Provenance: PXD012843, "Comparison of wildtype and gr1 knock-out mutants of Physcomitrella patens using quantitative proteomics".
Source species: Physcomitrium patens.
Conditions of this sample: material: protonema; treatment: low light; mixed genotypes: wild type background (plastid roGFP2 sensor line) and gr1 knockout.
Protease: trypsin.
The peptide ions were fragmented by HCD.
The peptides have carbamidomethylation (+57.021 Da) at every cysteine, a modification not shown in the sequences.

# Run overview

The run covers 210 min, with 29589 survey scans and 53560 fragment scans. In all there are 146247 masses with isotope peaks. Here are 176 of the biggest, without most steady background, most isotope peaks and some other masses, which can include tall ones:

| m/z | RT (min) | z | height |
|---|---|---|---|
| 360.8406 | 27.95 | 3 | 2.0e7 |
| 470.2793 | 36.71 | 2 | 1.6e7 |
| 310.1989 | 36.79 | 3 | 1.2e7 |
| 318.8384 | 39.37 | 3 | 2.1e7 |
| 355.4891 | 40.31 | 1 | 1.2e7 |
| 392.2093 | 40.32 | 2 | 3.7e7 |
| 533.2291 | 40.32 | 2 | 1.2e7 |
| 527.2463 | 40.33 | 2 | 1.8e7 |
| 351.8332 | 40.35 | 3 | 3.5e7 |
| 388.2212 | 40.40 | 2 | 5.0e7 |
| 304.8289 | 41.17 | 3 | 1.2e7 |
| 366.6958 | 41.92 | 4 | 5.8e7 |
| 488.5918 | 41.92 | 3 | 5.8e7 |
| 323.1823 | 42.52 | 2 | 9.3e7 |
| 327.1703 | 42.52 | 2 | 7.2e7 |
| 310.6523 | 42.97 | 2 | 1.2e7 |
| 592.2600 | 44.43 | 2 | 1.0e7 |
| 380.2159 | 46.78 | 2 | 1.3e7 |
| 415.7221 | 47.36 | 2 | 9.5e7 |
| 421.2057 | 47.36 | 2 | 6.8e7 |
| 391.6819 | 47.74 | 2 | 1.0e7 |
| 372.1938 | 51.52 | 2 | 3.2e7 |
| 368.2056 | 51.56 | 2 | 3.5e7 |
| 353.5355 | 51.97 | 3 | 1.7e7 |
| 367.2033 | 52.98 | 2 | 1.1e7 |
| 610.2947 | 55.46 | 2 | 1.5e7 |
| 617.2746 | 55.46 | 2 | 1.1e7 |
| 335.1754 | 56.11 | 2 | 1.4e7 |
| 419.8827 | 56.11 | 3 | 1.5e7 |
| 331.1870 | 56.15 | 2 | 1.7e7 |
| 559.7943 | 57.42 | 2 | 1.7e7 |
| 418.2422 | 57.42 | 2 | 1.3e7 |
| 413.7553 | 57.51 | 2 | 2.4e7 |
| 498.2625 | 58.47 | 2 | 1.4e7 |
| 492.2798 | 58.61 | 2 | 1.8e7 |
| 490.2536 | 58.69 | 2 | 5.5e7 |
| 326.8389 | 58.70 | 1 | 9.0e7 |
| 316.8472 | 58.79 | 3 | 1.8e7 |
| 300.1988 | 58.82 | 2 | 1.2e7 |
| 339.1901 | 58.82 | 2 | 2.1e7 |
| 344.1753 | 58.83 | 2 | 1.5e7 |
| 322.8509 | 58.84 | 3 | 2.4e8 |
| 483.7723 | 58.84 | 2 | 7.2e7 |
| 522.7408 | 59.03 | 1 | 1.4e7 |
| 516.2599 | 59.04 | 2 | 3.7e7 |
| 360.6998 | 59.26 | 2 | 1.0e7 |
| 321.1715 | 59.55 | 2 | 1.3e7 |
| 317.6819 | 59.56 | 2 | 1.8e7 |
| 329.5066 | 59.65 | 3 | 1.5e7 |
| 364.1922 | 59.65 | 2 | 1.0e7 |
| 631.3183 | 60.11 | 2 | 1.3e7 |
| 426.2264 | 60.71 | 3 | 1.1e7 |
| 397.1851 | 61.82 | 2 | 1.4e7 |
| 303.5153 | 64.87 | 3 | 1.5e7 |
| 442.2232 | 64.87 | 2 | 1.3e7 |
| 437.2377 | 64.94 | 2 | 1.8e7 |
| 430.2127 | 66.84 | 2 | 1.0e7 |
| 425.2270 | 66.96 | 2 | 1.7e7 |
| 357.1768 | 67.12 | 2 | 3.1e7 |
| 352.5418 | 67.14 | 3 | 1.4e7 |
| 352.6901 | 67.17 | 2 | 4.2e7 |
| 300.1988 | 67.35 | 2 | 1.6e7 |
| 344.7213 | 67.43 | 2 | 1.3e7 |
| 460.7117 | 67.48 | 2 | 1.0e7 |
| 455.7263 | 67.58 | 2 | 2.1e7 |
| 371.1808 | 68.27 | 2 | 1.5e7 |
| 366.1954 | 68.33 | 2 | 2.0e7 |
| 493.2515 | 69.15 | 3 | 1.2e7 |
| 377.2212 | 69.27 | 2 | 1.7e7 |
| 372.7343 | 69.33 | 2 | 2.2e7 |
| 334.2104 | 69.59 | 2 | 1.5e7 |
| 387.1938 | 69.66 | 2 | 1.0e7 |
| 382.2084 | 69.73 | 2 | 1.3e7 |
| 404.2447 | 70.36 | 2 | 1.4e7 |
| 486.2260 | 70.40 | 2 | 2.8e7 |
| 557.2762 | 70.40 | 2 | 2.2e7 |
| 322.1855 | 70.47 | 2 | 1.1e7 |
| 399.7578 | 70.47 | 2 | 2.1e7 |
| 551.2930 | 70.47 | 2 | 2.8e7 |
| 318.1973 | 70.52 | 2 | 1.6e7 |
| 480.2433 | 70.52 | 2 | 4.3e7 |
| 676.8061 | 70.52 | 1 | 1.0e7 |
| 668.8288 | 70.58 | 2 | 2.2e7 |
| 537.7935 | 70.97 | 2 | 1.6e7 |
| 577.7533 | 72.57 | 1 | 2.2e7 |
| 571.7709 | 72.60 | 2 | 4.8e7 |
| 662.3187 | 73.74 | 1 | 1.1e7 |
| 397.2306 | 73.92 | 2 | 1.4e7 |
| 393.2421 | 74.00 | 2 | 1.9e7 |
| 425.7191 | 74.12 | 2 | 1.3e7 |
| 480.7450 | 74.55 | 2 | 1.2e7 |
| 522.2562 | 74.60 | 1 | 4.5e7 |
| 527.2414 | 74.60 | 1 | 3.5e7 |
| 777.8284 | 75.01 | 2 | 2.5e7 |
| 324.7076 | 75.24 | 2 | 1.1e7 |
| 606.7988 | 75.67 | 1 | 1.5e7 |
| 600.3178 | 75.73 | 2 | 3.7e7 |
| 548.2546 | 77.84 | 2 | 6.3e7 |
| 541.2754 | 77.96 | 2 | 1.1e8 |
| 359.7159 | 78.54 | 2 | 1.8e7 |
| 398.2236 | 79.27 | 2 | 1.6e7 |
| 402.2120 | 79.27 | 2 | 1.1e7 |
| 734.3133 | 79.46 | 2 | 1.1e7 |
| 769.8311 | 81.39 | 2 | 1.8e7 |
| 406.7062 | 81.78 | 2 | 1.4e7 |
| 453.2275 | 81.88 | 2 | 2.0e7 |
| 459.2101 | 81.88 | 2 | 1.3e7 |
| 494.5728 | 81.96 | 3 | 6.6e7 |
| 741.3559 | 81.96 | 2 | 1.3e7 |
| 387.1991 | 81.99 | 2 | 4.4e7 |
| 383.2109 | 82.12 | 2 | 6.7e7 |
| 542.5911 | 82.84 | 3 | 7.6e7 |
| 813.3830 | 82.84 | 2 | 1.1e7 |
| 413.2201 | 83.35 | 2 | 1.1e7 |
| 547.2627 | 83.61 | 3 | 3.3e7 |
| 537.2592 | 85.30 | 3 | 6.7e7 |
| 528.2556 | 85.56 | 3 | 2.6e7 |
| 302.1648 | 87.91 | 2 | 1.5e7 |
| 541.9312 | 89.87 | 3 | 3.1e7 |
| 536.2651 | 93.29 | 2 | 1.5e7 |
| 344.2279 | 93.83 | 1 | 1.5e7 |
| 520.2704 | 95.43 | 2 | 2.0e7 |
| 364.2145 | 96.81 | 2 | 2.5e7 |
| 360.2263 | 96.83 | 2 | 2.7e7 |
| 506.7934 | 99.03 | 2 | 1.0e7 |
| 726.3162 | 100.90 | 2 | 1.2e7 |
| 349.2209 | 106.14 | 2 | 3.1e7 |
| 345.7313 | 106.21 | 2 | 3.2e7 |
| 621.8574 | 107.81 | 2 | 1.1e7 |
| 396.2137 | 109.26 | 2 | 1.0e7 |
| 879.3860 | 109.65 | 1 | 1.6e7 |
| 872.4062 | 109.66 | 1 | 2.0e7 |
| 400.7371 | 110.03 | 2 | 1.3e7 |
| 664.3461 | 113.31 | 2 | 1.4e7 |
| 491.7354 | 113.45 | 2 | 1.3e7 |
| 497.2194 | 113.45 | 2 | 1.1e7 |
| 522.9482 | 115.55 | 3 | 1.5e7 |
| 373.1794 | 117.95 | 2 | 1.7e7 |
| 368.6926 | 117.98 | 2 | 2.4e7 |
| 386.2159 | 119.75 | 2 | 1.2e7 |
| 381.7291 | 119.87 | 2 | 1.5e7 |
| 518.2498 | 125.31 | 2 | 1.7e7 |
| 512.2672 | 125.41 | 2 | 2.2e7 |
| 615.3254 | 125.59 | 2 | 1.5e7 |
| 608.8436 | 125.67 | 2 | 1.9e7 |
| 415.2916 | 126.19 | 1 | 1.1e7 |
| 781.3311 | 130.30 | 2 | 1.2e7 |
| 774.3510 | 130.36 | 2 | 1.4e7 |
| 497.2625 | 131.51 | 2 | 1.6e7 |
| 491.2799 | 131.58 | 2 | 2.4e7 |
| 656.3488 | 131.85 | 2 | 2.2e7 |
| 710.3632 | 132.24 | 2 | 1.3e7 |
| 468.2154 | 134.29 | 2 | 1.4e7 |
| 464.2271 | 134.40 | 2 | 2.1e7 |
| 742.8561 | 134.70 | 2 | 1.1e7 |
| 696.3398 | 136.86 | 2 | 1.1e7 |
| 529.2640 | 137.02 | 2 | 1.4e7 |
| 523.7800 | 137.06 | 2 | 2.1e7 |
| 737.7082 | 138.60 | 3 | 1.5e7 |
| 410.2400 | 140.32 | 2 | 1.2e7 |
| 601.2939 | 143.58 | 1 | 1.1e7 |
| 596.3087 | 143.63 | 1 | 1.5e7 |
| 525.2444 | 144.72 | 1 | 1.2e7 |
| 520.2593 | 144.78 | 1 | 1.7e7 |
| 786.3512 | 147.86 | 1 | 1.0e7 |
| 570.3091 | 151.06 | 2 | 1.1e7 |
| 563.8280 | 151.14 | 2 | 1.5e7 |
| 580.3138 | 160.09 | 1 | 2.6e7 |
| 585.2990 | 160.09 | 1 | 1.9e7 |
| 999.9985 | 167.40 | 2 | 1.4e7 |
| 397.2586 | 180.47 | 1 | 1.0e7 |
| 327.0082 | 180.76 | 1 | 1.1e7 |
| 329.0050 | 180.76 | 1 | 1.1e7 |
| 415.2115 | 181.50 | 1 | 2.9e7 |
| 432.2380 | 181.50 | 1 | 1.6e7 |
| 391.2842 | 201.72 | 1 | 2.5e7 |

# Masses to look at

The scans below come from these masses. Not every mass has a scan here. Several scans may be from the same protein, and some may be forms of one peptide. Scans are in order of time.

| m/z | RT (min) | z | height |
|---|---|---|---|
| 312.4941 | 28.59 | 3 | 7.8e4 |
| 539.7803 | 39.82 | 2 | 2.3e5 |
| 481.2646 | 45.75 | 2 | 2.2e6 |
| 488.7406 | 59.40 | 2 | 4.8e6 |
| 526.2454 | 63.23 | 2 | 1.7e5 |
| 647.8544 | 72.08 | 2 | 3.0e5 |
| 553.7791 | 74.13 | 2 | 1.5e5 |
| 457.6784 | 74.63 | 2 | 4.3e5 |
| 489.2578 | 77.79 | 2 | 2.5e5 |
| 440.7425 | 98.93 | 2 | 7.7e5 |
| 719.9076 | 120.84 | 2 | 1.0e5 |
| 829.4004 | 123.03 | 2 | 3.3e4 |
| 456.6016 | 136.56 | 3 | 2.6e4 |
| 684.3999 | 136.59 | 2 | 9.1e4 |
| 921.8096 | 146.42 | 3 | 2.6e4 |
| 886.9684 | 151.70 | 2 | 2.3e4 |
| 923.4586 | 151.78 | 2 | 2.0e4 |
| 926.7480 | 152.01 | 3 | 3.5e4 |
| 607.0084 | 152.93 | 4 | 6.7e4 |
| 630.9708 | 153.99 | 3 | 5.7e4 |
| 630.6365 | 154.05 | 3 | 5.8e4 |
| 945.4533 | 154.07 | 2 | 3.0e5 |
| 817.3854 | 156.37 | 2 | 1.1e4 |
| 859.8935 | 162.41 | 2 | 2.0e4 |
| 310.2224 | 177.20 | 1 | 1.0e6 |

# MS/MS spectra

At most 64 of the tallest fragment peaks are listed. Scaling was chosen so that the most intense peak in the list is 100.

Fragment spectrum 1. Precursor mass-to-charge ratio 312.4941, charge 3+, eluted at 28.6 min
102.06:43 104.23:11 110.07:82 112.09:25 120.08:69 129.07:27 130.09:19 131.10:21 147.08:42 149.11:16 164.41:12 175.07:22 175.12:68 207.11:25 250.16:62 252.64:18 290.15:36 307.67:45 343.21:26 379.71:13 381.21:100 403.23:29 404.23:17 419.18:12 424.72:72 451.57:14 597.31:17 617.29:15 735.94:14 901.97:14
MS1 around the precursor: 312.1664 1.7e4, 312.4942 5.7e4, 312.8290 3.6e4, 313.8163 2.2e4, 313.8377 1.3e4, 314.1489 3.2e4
Rank 1: SSFDRPAR (99%)
From: Hyaluronan/mRNA-binding protein domain-containing protein (LOC112284419, A0A2K1L732)
Fragment annotation:
immonium R-NH3: 112.09
immonium F: 120.08
a2: 147.08
b2: 175.07
y1: 175.12
y4++: 250.16
y5++: 307.67
y3: 343.21
y6++: 381.21
y7++: 424.72
y5-NH3: 597.31

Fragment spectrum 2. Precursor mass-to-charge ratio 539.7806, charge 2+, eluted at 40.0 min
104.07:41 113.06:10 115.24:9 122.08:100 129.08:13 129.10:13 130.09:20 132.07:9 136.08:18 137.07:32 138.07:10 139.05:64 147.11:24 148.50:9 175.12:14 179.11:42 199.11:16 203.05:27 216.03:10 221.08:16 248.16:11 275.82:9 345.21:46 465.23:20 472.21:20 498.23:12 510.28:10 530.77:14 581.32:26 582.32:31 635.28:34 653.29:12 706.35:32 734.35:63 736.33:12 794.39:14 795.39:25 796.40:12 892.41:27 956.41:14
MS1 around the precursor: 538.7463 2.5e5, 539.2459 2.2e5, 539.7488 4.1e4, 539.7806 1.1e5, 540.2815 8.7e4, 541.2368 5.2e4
Rank 1: RADEYVPTK (99%)
From: Phospholipase D (LOC112273281, A0A2K1IV70)
Fragment annotation:
y1-H2O: 129.10
y1-NH3: 130.09
immonium Y: 136.08
y1: 147.11
y2: 248.16
y3: 345.21
b4: 472.21
prec-H2O++: 530.77
b5: 635.28
b6: 734.35

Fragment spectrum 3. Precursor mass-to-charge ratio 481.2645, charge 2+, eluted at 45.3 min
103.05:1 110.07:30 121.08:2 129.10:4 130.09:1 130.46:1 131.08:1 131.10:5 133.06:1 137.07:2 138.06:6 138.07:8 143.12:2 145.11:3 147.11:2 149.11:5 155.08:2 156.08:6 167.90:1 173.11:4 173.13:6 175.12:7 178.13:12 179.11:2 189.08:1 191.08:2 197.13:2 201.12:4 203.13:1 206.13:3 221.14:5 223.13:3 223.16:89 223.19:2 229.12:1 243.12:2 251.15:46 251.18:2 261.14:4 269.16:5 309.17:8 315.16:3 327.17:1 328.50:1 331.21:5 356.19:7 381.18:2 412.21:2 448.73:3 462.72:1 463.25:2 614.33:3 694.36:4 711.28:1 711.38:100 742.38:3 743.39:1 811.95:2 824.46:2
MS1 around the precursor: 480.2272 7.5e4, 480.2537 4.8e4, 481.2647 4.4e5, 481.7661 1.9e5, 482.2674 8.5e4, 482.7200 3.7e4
Rank 1: HIPGPEGVR (98%)
From: NAD-dependent epimerase/dehydratase domain-containing protein (LOC112276157, A9TIB8)
Fragment annotation:
immonium H: 110.07
int PG: 155.08
y1: 175.12
a2: 223.16
b2: 251.15
y3: 331.21
y7++: 356.19
int PGPE: 381.18
y6: 614.33
y7-NH3: 694.36
y7: 711.38
y8: 824.46

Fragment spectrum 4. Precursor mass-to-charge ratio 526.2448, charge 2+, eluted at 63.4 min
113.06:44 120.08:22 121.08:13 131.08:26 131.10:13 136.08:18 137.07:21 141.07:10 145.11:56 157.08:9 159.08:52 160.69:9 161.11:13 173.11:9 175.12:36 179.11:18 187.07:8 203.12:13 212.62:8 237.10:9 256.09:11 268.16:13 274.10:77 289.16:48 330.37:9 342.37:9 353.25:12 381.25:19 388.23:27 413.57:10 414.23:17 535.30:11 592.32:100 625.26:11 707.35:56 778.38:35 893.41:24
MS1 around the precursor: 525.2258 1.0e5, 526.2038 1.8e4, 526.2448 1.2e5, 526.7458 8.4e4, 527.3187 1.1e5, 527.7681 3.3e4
Rank 1: TGDADGFVGGR (99%)
From: Hyaluronan/mRNA-binding protein domain-containing protein (LOC112284419, A0A2K1L732)
Fragment annotation:
immonium F: 120.08
a2: 131.08
b2-H2O: 141.07
b2: 159.08
y1: 175.12
int DA: 187.07
b3-H2O: 256.09
b3: 274.10
y3: 289.16
y4: 388.23
y5: 535.30
y6: 592.32
y7: 707.35
y8: 778.38
y9: 893.41

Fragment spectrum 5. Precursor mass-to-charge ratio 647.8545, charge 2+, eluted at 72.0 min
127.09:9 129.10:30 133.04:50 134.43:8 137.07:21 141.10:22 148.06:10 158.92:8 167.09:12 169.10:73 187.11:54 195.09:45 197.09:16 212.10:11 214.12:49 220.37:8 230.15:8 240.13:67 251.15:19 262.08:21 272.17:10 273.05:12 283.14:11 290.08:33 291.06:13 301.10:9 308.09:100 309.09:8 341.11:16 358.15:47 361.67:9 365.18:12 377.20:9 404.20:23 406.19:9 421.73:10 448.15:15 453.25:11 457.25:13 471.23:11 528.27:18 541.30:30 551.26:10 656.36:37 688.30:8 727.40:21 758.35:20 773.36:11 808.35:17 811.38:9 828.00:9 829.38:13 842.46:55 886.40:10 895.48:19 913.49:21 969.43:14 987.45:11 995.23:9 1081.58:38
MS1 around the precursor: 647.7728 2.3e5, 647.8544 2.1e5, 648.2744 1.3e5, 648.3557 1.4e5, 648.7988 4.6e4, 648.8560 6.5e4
Rank 1: VNPAAPVETTKPA (65%)
From: Hyaluronan/mRNA-binding protein domain-containing protein (LOC112284419, A0A2K1L732), if the peptide is right
Fragment annotation:
y2-H2O: 169.10
y2: 187.11
b2-NH3: 197.09
b2: 214.12
int PAA: 240.13
int NPA: 283.14
b4-NH3: 365.18
y8++: 421.73
b5: 453.25
y9++: 457.25
y11++: 541.30
int PVETTK: 656.36
y7-H2O: 727.40
y8: 842.46
y9-H2O: 895.48
y9: 913.49
y11: 1081.58

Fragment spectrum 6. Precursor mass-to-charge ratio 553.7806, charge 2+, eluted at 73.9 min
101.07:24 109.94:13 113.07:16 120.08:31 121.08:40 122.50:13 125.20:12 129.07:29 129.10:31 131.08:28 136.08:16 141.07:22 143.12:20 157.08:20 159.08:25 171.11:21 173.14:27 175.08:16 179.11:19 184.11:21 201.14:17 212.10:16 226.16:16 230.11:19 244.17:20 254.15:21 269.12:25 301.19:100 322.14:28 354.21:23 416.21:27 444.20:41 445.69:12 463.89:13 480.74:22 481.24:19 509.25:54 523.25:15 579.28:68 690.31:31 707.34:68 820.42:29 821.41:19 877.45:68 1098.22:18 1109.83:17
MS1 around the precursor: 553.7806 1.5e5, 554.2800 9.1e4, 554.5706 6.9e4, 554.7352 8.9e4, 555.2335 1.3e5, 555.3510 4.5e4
Rank 1: AGTGLQYDGPK (99%)
From: Photosystem II 5 kDa protein, chloroplastic (LOC112282660, A0A2K1KHW2)
Fragment annotation:
a2: 101.07
b2: 129.07
y1-H2O: 129.10
int GT-CO: 131.08
immonium Y: 136.08
int GT-H2O: 141.07
int GL-CO: 143.12
int GT: 159.08
int GL: 171.11
b3-H2O: 212.10
y2-H2O: 226.16
b3: 230.11
y2: 244.17
b4-H2O: 269.12
y3: 301.19
y4: 416.21
y9-H2O++: 480.74
y9-NH3++: 481.24
y10-H2O++: 509.25
y5: 579.28
y6-NH3: 690.31
y6: 707.34
y7: 820.42
y8: 877.45

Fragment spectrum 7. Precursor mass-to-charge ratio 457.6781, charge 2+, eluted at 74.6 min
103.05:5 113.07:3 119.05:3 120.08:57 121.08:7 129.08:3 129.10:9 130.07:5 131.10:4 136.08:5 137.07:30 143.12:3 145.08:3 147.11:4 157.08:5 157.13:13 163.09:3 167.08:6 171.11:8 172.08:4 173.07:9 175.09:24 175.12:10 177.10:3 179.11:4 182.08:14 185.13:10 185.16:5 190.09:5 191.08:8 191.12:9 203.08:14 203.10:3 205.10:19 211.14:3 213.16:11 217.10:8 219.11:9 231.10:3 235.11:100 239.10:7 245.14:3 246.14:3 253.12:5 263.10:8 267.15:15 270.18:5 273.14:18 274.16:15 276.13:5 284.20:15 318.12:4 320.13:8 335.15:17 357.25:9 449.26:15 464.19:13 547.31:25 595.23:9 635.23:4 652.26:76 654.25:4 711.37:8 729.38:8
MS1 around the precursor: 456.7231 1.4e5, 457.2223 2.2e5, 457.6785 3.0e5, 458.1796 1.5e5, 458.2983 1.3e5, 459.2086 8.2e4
Rank 1: DFGMECR (98%)
From: NAD-dependent epimerase/dehydratase domain-containing protein (LOC112276157, A9TIB8)
Fragment annotation:
immonium F: 120.08
y1: 175.12
int FG-CO: 177.10
int FG: 205.10
a2: 235.11
b2: 263.10
y2-NH3: 318.12
b3: 320.13
y2: 335.15
y3: 464.19
y4: 595.23
y5-NH3: 635.23
y5: 652.26

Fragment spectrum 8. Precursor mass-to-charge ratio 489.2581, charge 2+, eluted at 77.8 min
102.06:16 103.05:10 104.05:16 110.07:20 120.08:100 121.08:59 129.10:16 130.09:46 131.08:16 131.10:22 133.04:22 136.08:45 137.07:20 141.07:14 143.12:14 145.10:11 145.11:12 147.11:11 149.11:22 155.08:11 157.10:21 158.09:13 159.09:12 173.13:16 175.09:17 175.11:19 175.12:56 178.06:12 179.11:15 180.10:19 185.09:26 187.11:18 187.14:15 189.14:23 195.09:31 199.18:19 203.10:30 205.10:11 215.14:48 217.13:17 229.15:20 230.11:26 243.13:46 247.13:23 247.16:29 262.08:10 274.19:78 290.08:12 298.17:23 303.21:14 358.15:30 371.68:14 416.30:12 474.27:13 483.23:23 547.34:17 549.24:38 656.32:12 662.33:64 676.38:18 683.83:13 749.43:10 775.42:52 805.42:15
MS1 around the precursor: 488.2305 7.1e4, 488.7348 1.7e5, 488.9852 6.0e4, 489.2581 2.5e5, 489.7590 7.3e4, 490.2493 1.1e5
Rank 1: TTIICDVR (99%)
From: BAHD family acyltransferase, clade V (LOC112275054, A0A2K1IM24)
Fragment annotation:
immonium C(cam): 133.04
y1-NH3: 158.09
a2: 175.11
y1: 175.12
b2-H2O: 185.09
b2: 203.10
y2: 274.19
b3-H2O: 298.17
y4: 549.24
y5: 662.33
y6: 775.42
Another precursor seems to contribute: GHYLNATAGTCEEMIKR, 4+, precursor 488.48. Ions: b2 195.09, y2 303.21, b3 358.15, y3 416.30, y4 547.34, b6 656.32, y5 676.38, y6 805.42

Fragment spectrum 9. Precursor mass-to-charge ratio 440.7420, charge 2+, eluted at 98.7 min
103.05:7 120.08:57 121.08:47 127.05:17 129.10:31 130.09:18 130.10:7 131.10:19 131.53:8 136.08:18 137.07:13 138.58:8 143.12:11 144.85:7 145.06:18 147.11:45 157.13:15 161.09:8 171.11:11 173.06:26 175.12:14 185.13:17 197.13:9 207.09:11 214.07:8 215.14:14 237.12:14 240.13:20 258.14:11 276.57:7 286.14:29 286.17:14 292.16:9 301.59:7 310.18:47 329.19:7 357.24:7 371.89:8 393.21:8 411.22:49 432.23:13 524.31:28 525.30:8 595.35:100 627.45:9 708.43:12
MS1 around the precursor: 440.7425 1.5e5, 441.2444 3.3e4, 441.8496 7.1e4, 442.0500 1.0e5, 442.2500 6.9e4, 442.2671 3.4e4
Rank 1: DGLAITYK (99%)
From: NAD-dependent epimerase/dehydratase domain-containing protein (LOC112276157, A9TIB8)
Fragment annotation:
y1-H2O: 129.10
y1-NH3: 130.09
immonium Y: 136.08
int GL-CO: 143.12
a2: 145.06
y1: 147.11
int LA-CO: 157.13
int GL: 171.11
b2: 173.06
int LA: 185.13
int IT-H2O: 197.13
int IT: 215.14
a3: 258.14
b3: 286.14
y2: 310.18
y3-H2O: 393.21
y3: 411.22
prec-NH3++: 432.23
y4: 524.31
y5: 595.35
y6: 708.43

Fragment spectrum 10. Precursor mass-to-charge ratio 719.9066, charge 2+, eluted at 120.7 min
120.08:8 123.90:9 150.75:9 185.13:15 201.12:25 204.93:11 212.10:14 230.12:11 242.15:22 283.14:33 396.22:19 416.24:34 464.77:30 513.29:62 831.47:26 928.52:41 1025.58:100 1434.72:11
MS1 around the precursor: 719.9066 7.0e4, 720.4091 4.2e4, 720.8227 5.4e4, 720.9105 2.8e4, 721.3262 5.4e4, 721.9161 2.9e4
Rank 1: LAGATPPPPYVISR (90%)
From: Uncharacterized protein (LOC112293953, A0A2K1J6N1)
Fragment annotation:
b2: 185.13
int IS: 201.12
int GAT-H2O: 212.10
int GAT: 230.12
b3: 242.15
b5-H2O: 396.22
y7++: 416.24
y8++: 464.77
y9++: 513.29
y7: 831.47
y8: 928.52
y9: 1025.58

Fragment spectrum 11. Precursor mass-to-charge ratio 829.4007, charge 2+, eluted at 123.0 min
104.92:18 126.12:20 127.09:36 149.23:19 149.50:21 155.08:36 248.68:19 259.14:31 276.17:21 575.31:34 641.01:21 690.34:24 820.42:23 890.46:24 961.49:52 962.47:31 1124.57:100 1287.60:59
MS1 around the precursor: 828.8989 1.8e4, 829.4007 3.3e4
Rank 1: GPSQYYATVDLGETR via the M+1 peak (99%)
From: Phospholipase D (LOC112273281, A0A2K1IV70)
Fragment annotation:
a2: 127.09
b2: 155.08
y2-NH3: 259.14
y2: 276.17
y5: 575.31
y6: 690.34
y8: 890.46
y9: 961.49
y10: 1124.57
y11: 1287.60

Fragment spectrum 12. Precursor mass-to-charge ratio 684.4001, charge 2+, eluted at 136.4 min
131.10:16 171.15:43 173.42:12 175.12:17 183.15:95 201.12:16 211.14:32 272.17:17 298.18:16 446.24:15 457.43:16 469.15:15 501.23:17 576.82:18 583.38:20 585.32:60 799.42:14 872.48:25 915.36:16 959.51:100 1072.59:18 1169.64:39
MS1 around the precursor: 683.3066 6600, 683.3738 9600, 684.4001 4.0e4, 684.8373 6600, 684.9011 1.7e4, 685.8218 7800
Rank 1: VVPLSSSDLVVPR (99%)
From: a variant or close relative of BAHD family acyltransferase, clade V (LOC112275054, A0A2K1IM24)
Fragment annotation:
a2: 171.15
y1: 175.12
int PL-CO: 183.15
int LS: 201.12
int PL: 211.14
y2: 272.17
int PLS: 298.18
y11-NH3++: 576.82
y5: 583.38
y11++: 585.32
y8: 872.48
y9: 959.51
y10: 1072.59
y11: 1169.64

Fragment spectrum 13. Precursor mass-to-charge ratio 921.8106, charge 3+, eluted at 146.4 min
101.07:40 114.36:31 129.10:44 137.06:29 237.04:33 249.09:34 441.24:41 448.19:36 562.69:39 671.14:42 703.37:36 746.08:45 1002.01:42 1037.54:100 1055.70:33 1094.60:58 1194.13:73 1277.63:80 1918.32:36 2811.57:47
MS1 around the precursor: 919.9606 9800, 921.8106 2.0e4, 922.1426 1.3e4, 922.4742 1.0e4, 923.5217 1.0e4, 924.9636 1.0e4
Rank 1: M(ox)TQAQLAQLINEKPQIVQEYESGK via the M+1 peak (85%)
From: HTH cro/C1-type domain-containing protein (LOC112285715, A9RY76)
Fragment annotation:
immonium Q: 101.07
y1-H2O: 129.10
b2: 249.09
int QAQL: 441.24
b4: 448.19
y12++: 703.37
y17++: 1002.01
y18++: 1037.54
y11: 1277.63

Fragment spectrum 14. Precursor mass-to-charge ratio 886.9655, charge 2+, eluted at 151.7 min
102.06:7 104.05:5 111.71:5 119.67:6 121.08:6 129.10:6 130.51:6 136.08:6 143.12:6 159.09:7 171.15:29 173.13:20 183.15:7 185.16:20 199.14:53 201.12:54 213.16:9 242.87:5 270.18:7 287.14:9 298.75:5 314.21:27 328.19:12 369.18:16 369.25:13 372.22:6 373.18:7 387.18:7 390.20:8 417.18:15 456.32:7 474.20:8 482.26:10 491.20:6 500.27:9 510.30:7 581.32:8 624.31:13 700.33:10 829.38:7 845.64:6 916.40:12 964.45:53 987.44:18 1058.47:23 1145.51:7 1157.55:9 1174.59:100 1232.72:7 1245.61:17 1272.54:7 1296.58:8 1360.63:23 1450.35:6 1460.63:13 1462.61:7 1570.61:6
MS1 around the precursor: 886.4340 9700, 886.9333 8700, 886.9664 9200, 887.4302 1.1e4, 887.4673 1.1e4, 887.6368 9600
Rank 1: TVIVDAPLPGADAFSSGR (90%)
From: Phospholipase D (LOC112273281, A0A2K1IV70)
Fragment annotation:
a2: 173.13
int VI-CO: 185.16
b2: 201.12
int VI: 213.16
b3: 314.21
int IVD: 328.19
b5-H2O: 510.30
b6-H2O: 581.32
y6: 624.31
y10: 964.45
y12-NH3: 1157.55
y12: 1174.59
y13: 1245.61
y14: 1360.63
Another precursor seems to contribute: VVIGMDVAASEFYNEK, 2+, precursor 886.44. Ions: b2 199.14, b4 369.25, y5 700.33, y6 829.38, y7 916.40, y8 987.44, y9 1058.47, y13 1460.63

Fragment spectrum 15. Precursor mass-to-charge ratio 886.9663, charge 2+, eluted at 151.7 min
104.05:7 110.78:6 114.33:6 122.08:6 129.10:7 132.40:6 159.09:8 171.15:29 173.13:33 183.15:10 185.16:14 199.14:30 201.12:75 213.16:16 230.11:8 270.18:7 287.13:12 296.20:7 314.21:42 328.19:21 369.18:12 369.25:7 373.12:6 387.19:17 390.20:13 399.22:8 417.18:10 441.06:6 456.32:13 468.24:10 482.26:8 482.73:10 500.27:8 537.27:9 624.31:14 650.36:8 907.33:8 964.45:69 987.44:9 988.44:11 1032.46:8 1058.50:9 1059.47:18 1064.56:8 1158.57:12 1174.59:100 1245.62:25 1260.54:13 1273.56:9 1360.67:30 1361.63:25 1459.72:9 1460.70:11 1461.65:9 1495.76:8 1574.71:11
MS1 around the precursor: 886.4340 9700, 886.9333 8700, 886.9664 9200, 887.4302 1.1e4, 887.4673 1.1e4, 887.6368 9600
Same precursor as scan 14 and at about the same time. The peaks in common include scan 14's b2, b3, y6, y10, y12 and y13.
Rank 1: TVIVDAPLPGADAFSSGR (90%)
From: Phospholipase D (LOC112273281, A0A2K1IV70)
Fragment annotation:
a2: 173.13
int VI-CO: 185.16
b2: 201.12
int VI: 213.16
b3-H2O: 296.20
b3: 314.21
int IVD: 328.19
int IVDA: 399.22
y10++: 482.73
y6: 624.31
y10: 964.45
y12: 1174.59
y13: 1245.62
y14: 1360.67
y15: 1459.72

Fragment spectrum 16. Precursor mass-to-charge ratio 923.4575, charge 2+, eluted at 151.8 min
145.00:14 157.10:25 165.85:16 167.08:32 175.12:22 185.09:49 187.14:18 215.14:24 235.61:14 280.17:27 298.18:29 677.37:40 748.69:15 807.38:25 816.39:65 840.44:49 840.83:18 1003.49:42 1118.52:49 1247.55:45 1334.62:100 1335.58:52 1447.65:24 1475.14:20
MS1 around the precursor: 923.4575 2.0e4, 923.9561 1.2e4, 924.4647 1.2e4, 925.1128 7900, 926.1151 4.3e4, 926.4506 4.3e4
Rank 1: LTPSISEDYYGNAIFR (99%)
From: BAHD family acyltransferase, clade V (LOC112275054, A0A2K1IM24)
Fragment annotation:
int PS-CO: 157.10
int PS-H2O: 167.08
y1: 175.12
int PS: 185.09
a2: 187.14
b2: 215.14
int PSI-H2O: 280.17
int PSI: 298.18
y6: 677.37
y14-H2O++: 807.38
y14++: 816.39
y7: 840.44
y8: 1003.49
y9: 1118.52
y10: 1247.55
y11: 1334.62

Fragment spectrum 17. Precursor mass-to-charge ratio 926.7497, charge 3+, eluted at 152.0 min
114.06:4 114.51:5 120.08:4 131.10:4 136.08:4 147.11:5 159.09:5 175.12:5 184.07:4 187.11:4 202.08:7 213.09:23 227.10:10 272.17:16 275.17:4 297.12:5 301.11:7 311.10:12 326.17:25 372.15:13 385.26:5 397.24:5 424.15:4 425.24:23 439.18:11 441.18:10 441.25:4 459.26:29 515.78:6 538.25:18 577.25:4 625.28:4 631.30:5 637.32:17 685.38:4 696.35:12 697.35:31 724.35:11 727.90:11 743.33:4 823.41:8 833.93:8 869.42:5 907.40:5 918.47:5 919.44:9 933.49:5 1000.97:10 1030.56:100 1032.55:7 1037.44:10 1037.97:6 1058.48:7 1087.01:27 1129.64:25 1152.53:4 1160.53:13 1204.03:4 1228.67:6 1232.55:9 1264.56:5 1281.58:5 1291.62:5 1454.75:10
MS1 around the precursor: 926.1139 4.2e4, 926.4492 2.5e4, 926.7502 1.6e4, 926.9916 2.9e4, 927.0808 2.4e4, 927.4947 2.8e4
Rank 1: (ac)-ASNGSFGDYTATNLDREEYWPSQK (90%)
From: NAD-dependent epimerase/dehydratase domain-containing protein (LOC112276157, A9TIB8)
Fragment annotation:
b1: 114.06
immonium F: 120.08
immonium Y: 136.08
y1: 147.11
immonium W: 159.09
y2: 275.17
b3-H2O: 297.12
b4: 372.15
b5-H2O: 441.18
y4-H2O: 441.25
y4: 459.26
y15++: 919.44
y16++: 1000.97
y17++: 1058.48
y18++: 1087.01
y19++: 1160.53
y20++: 1204.03
y21++: 1232.55

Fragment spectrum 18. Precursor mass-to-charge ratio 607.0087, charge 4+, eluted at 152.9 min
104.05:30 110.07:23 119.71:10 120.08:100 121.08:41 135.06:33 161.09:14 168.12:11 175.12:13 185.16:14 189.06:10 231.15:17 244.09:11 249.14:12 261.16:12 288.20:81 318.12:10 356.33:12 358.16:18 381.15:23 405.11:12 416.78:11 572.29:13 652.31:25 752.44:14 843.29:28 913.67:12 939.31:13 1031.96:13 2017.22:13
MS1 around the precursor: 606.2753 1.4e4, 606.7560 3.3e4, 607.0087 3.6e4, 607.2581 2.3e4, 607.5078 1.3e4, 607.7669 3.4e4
Rank 1: NEHMSEDMFCDEFHLVDLR via the M+1 peak (90%)
From: NAD-dependent epimerase/dehydratase domain-containing protein (LOC112276157, A9TIB8)
Fragment annotation:
immonium M: 104.05
immonium H: 110.07
immonium F: 120.08
y1: 175.12
b2: 244.09
y2: 288.20
b3: 381.15
y9++: 572.29
y10++: 652.31
y6: 752.44
b7: 843.29

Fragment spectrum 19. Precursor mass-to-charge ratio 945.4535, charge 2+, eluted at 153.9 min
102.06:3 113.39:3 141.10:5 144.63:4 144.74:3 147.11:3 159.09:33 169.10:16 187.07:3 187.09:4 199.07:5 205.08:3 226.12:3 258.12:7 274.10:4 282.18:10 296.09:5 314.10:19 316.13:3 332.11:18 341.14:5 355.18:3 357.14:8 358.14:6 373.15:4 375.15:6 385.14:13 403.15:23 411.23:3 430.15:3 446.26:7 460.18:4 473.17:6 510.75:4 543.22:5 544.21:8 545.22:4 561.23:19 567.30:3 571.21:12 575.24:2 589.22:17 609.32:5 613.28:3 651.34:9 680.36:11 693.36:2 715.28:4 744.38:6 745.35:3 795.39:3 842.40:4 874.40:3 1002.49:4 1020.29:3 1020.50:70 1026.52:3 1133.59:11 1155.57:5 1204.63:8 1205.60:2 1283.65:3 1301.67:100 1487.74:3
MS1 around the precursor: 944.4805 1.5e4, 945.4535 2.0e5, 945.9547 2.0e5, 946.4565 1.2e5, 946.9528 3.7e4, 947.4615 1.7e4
Rank 1: ESDAWPALPQDAYGLEK (99%)
From: NAD-dependent epimerase/dehydratase domain-containing protein (LOC112276157, A9TIB8)
Fragment annotation:
a1: 102.06
int PA-CO: 141.10
y1: 147.11
immonium W: 159.09
int PA: 169.10
int DA: 187.07
b2-H2O: 199.07
int PQ: 226.12
int AW: 258.12
int SDA: 274.10
int PAL: 282.18
b3-H2O: 314.10
b3: 332.11
int PQD: 341.14
int AWP: 355.18
int DAW: 373.15
a4: 375.15
b4-H2O: 385.14
b4: 403.15
y4: 446.26
y9++: 510.75
a5: 561.23
y10++: 567.30
b5-H2O: 571.21
b5: 589.22
y5: 609.32
y12++: 651.34
y6: 680.36
y13++: 744.38
y7: 795.39
y9-H2O: 1002.49
y9: 1020.50
y10: 1133.59
y11: 1204.63
y12-H2O: 1283.65
y12: 1301.67
y13: 1487.74

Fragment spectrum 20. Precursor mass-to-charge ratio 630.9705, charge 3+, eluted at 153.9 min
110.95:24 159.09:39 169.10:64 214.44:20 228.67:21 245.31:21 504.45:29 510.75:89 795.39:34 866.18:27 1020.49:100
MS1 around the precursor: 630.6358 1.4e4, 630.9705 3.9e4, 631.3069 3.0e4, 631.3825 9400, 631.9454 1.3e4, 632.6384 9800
Rank 1: ESDAWPALPQDAYGLEK via the M+1 peak (60%)
From: NAD-dependent epimerase/dehydratase domain-containing protein (LOC112276157, A9TIB8), if the peptide is right
Fragment annotation:
immonium W: 159.09
int PA: 169.10
y9++: 510.75
y7: 795.39
y9: 1020.49

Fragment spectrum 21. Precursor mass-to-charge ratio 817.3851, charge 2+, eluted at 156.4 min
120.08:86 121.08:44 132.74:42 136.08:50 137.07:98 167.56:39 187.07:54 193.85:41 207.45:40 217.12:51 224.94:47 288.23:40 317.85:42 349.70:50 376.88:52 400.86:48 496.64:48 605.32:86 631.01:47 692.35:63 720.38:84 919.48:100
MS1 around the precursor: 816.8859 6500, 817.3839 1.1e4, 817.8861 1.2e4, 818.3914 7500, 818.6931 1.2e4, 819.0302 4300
Rank 1: ADAGEDGVNLSPWFR (90%)
From: isopentenyl-diphosphate Delta-isomerase (LOC112284088, A0A2K1LAR1)
Fragment annotation:
immonium F: 120.08
b2: 187.07
y4: 605.32
y5: 692.35
y7: 919.48

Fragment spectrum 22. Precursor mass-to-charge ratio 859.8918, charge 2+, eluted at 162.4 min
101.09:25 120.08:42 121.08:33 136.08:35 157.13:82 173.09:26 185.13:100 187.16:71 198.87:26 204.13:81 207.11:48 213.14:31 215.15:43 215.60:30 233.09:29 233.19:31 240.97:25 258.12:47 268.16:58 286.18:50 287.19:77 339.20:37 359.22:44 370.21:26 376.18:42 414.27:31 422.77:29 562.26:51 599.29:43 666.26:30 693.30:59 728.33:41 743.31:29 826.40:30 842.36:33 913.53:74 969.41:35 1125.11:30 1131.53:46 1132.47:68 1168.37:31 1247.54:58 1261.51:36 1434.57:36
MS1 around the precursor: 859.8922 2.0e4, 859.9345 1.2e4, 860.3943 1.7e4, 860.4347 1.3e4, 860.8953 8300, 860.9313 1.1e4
Rank 1: ALTATEYFEMWGDGK (99%)
From: a variant or close relative of NAD-dependent epimerase/dehydratase domain-containing protein (LOC112276157, A9TIB8)
Fragment annotation:
immonium F: 120.08
immonium Y: 136.08
a2: 157.13
int TA: 173.09
b2: 185.13
y2: 204.13
b3-H2O: 268.16
b3: 286.18
b4-H2O: 339.20
y4: 376.18
y5: 562.26
y6: 693.30
y8: 969.41
y9: 1132.47
y10: 1261.51

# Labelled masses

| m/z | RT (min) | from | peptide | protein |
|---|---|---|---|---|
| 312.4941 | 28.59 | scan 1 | SSFDRPAR | Hyaluronan/mRNA-binding protein domain-containing protein (A0A2K1L732) |
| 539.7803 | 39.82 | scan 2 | RADEYVPTK | Phospholipase D (A0A2K1IV70) |
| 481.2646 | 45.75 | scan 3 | HIPGPEGVR | NAD-dependent epimerase/dehydratase domain-containing protein (A9TIB8) |
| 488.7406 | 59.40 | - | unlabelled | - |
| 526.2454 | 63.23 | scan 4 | TGDADGFVGGR | Hyaluronan/mRNA-binding protein domain-containing protein (A0A2K1L732) |
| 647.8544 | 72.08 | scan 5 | VNPAAPVETTKPA (uncertain) | Hyaluronan/mRNA-binding protein domain-containing protein (A0A2K1L732), if the peptide is right |
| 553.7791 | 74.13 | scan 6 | AGTGLQYDGPK | Photosystem II 5 kDa protein, chloroplastic (A0A2K1KHW2) |
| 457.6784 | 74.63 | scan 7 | DFGMECR | NAD-dependent epimerase/dehydratase domain-containing protein (A9TIB8) |
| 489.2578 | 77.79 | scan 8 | TTIICDVR | BAHD family acyltransferase, clade V (A0A2K1IM24) |
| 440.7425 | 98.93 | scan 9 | DGLAITYK | NAD-dependent epimerase/dehydratase domain-containing protein (A9TIB8) |
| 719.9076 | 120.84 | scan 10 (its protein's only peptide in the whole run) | LAGATPPPPYVISR | Uncharacterized protein (A0A2K1J6N1) (rests on one peptide) |
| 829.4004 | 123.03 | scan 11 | GPSQYYATVDLGETR via the M+1 peak | Phospholipase D (A0A2K1IV70) |
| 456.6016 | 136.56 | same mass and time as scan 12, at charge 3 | VVPLSSSDLVVPR | a variant or close relative of BAHD family acyltransferase, clade V (A0A2K1IM24) |
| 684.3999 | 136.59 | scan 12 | VVPLSSSDLVVPR | a variant or close relative of BAHD family acyltransferase, clade V (A0A2K1IM24) |
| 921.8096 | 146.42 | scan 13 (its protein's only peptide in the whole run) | M(ox)TQAQLAQLINEKPQIVQEYESGK via the M+1 peak | HTH cro/C1-type domain-containing protein (A9RY76) (rests on one peptide) |
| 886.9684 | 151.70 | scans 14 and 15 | TVIVDAPLPGADAFSSGR | Phospholipase D (A0A2K1IV70) |
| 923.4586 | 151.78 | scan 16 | LTPSISEDYYGNAIFR | BAHD family acyltransferase, clade V (A0A2K1IM24) |
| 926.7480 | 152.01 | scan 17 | (ac)-ASNGSFGDYTATNLDREEYWPSQK | NAD-dependent epimerase/dehydratase domain-containing protein (A9TIB8) |
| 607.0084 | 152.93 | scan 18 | NEHMSEDMFCDEFHLVDLR via the M+1 peak | NAD-dependent epimerase/dehydratase domain-containing protein (A9TIB8) |
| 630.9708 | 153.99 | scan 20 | ESDAWPALPQDAYGLEK via the M+1 peak (uncertain) | NAD-dependent epimerase/dehydratase domain-containing protein (A9TIB8), if the peptide is right |
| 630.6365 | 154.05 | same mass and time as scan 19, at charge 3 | ESDAWPALPQDAYGLEK | NAD-dependent epimerase/dehydratase domain-containing protein (A9TIB8) |
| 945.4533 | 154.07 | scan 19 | ESDAWPALPQDAYGLEK | NAD-dependent epimerase/dehydratase domain-containing protein (A9TIB8) |
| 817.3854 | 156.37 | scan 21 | ADAGEDGVNLSPWFR | isopentenyl-diphosphate Delta-isomerase (A0A2K1LAR1) |
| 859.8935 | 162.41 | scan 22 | ALTATEYFEMWGDGK | a variant or close relative of NAD-dependent epimerase/dehydratase domain-containing protein (A9TIB8) |
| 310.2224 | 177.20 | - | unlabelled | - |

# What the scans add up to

- Scans 1 and 4: 2 peptides of Hyaluronan/mRNA-binding protein domain-containing protein (LOC112284419, A0A2K1L732). These scans cover residues 119-137 of its 410 residues. Scan 5 may belong here too.
- Scans 2, 11, 14 and 15: 3 peptides of Phospholipase D (LOC112273281, A0A2K1IV70). These scans cover residues 50-64, 340-357 and 631-639 of its 810 residues.
- Scans 3, 7, 9, 17, 18, 19 and 22: 7 peptides of NAD-dependent epimerase/dehydratase domain-containing protein (LOC112276157, A9TIB8) or of its close relatives. Scan 20 may belong here too.
- Scans 8, 12 and 16: 3 peptides of BAHD family acyltransferase, clade V (LOC112275054, A0A2K1IM24) or of its close relatives.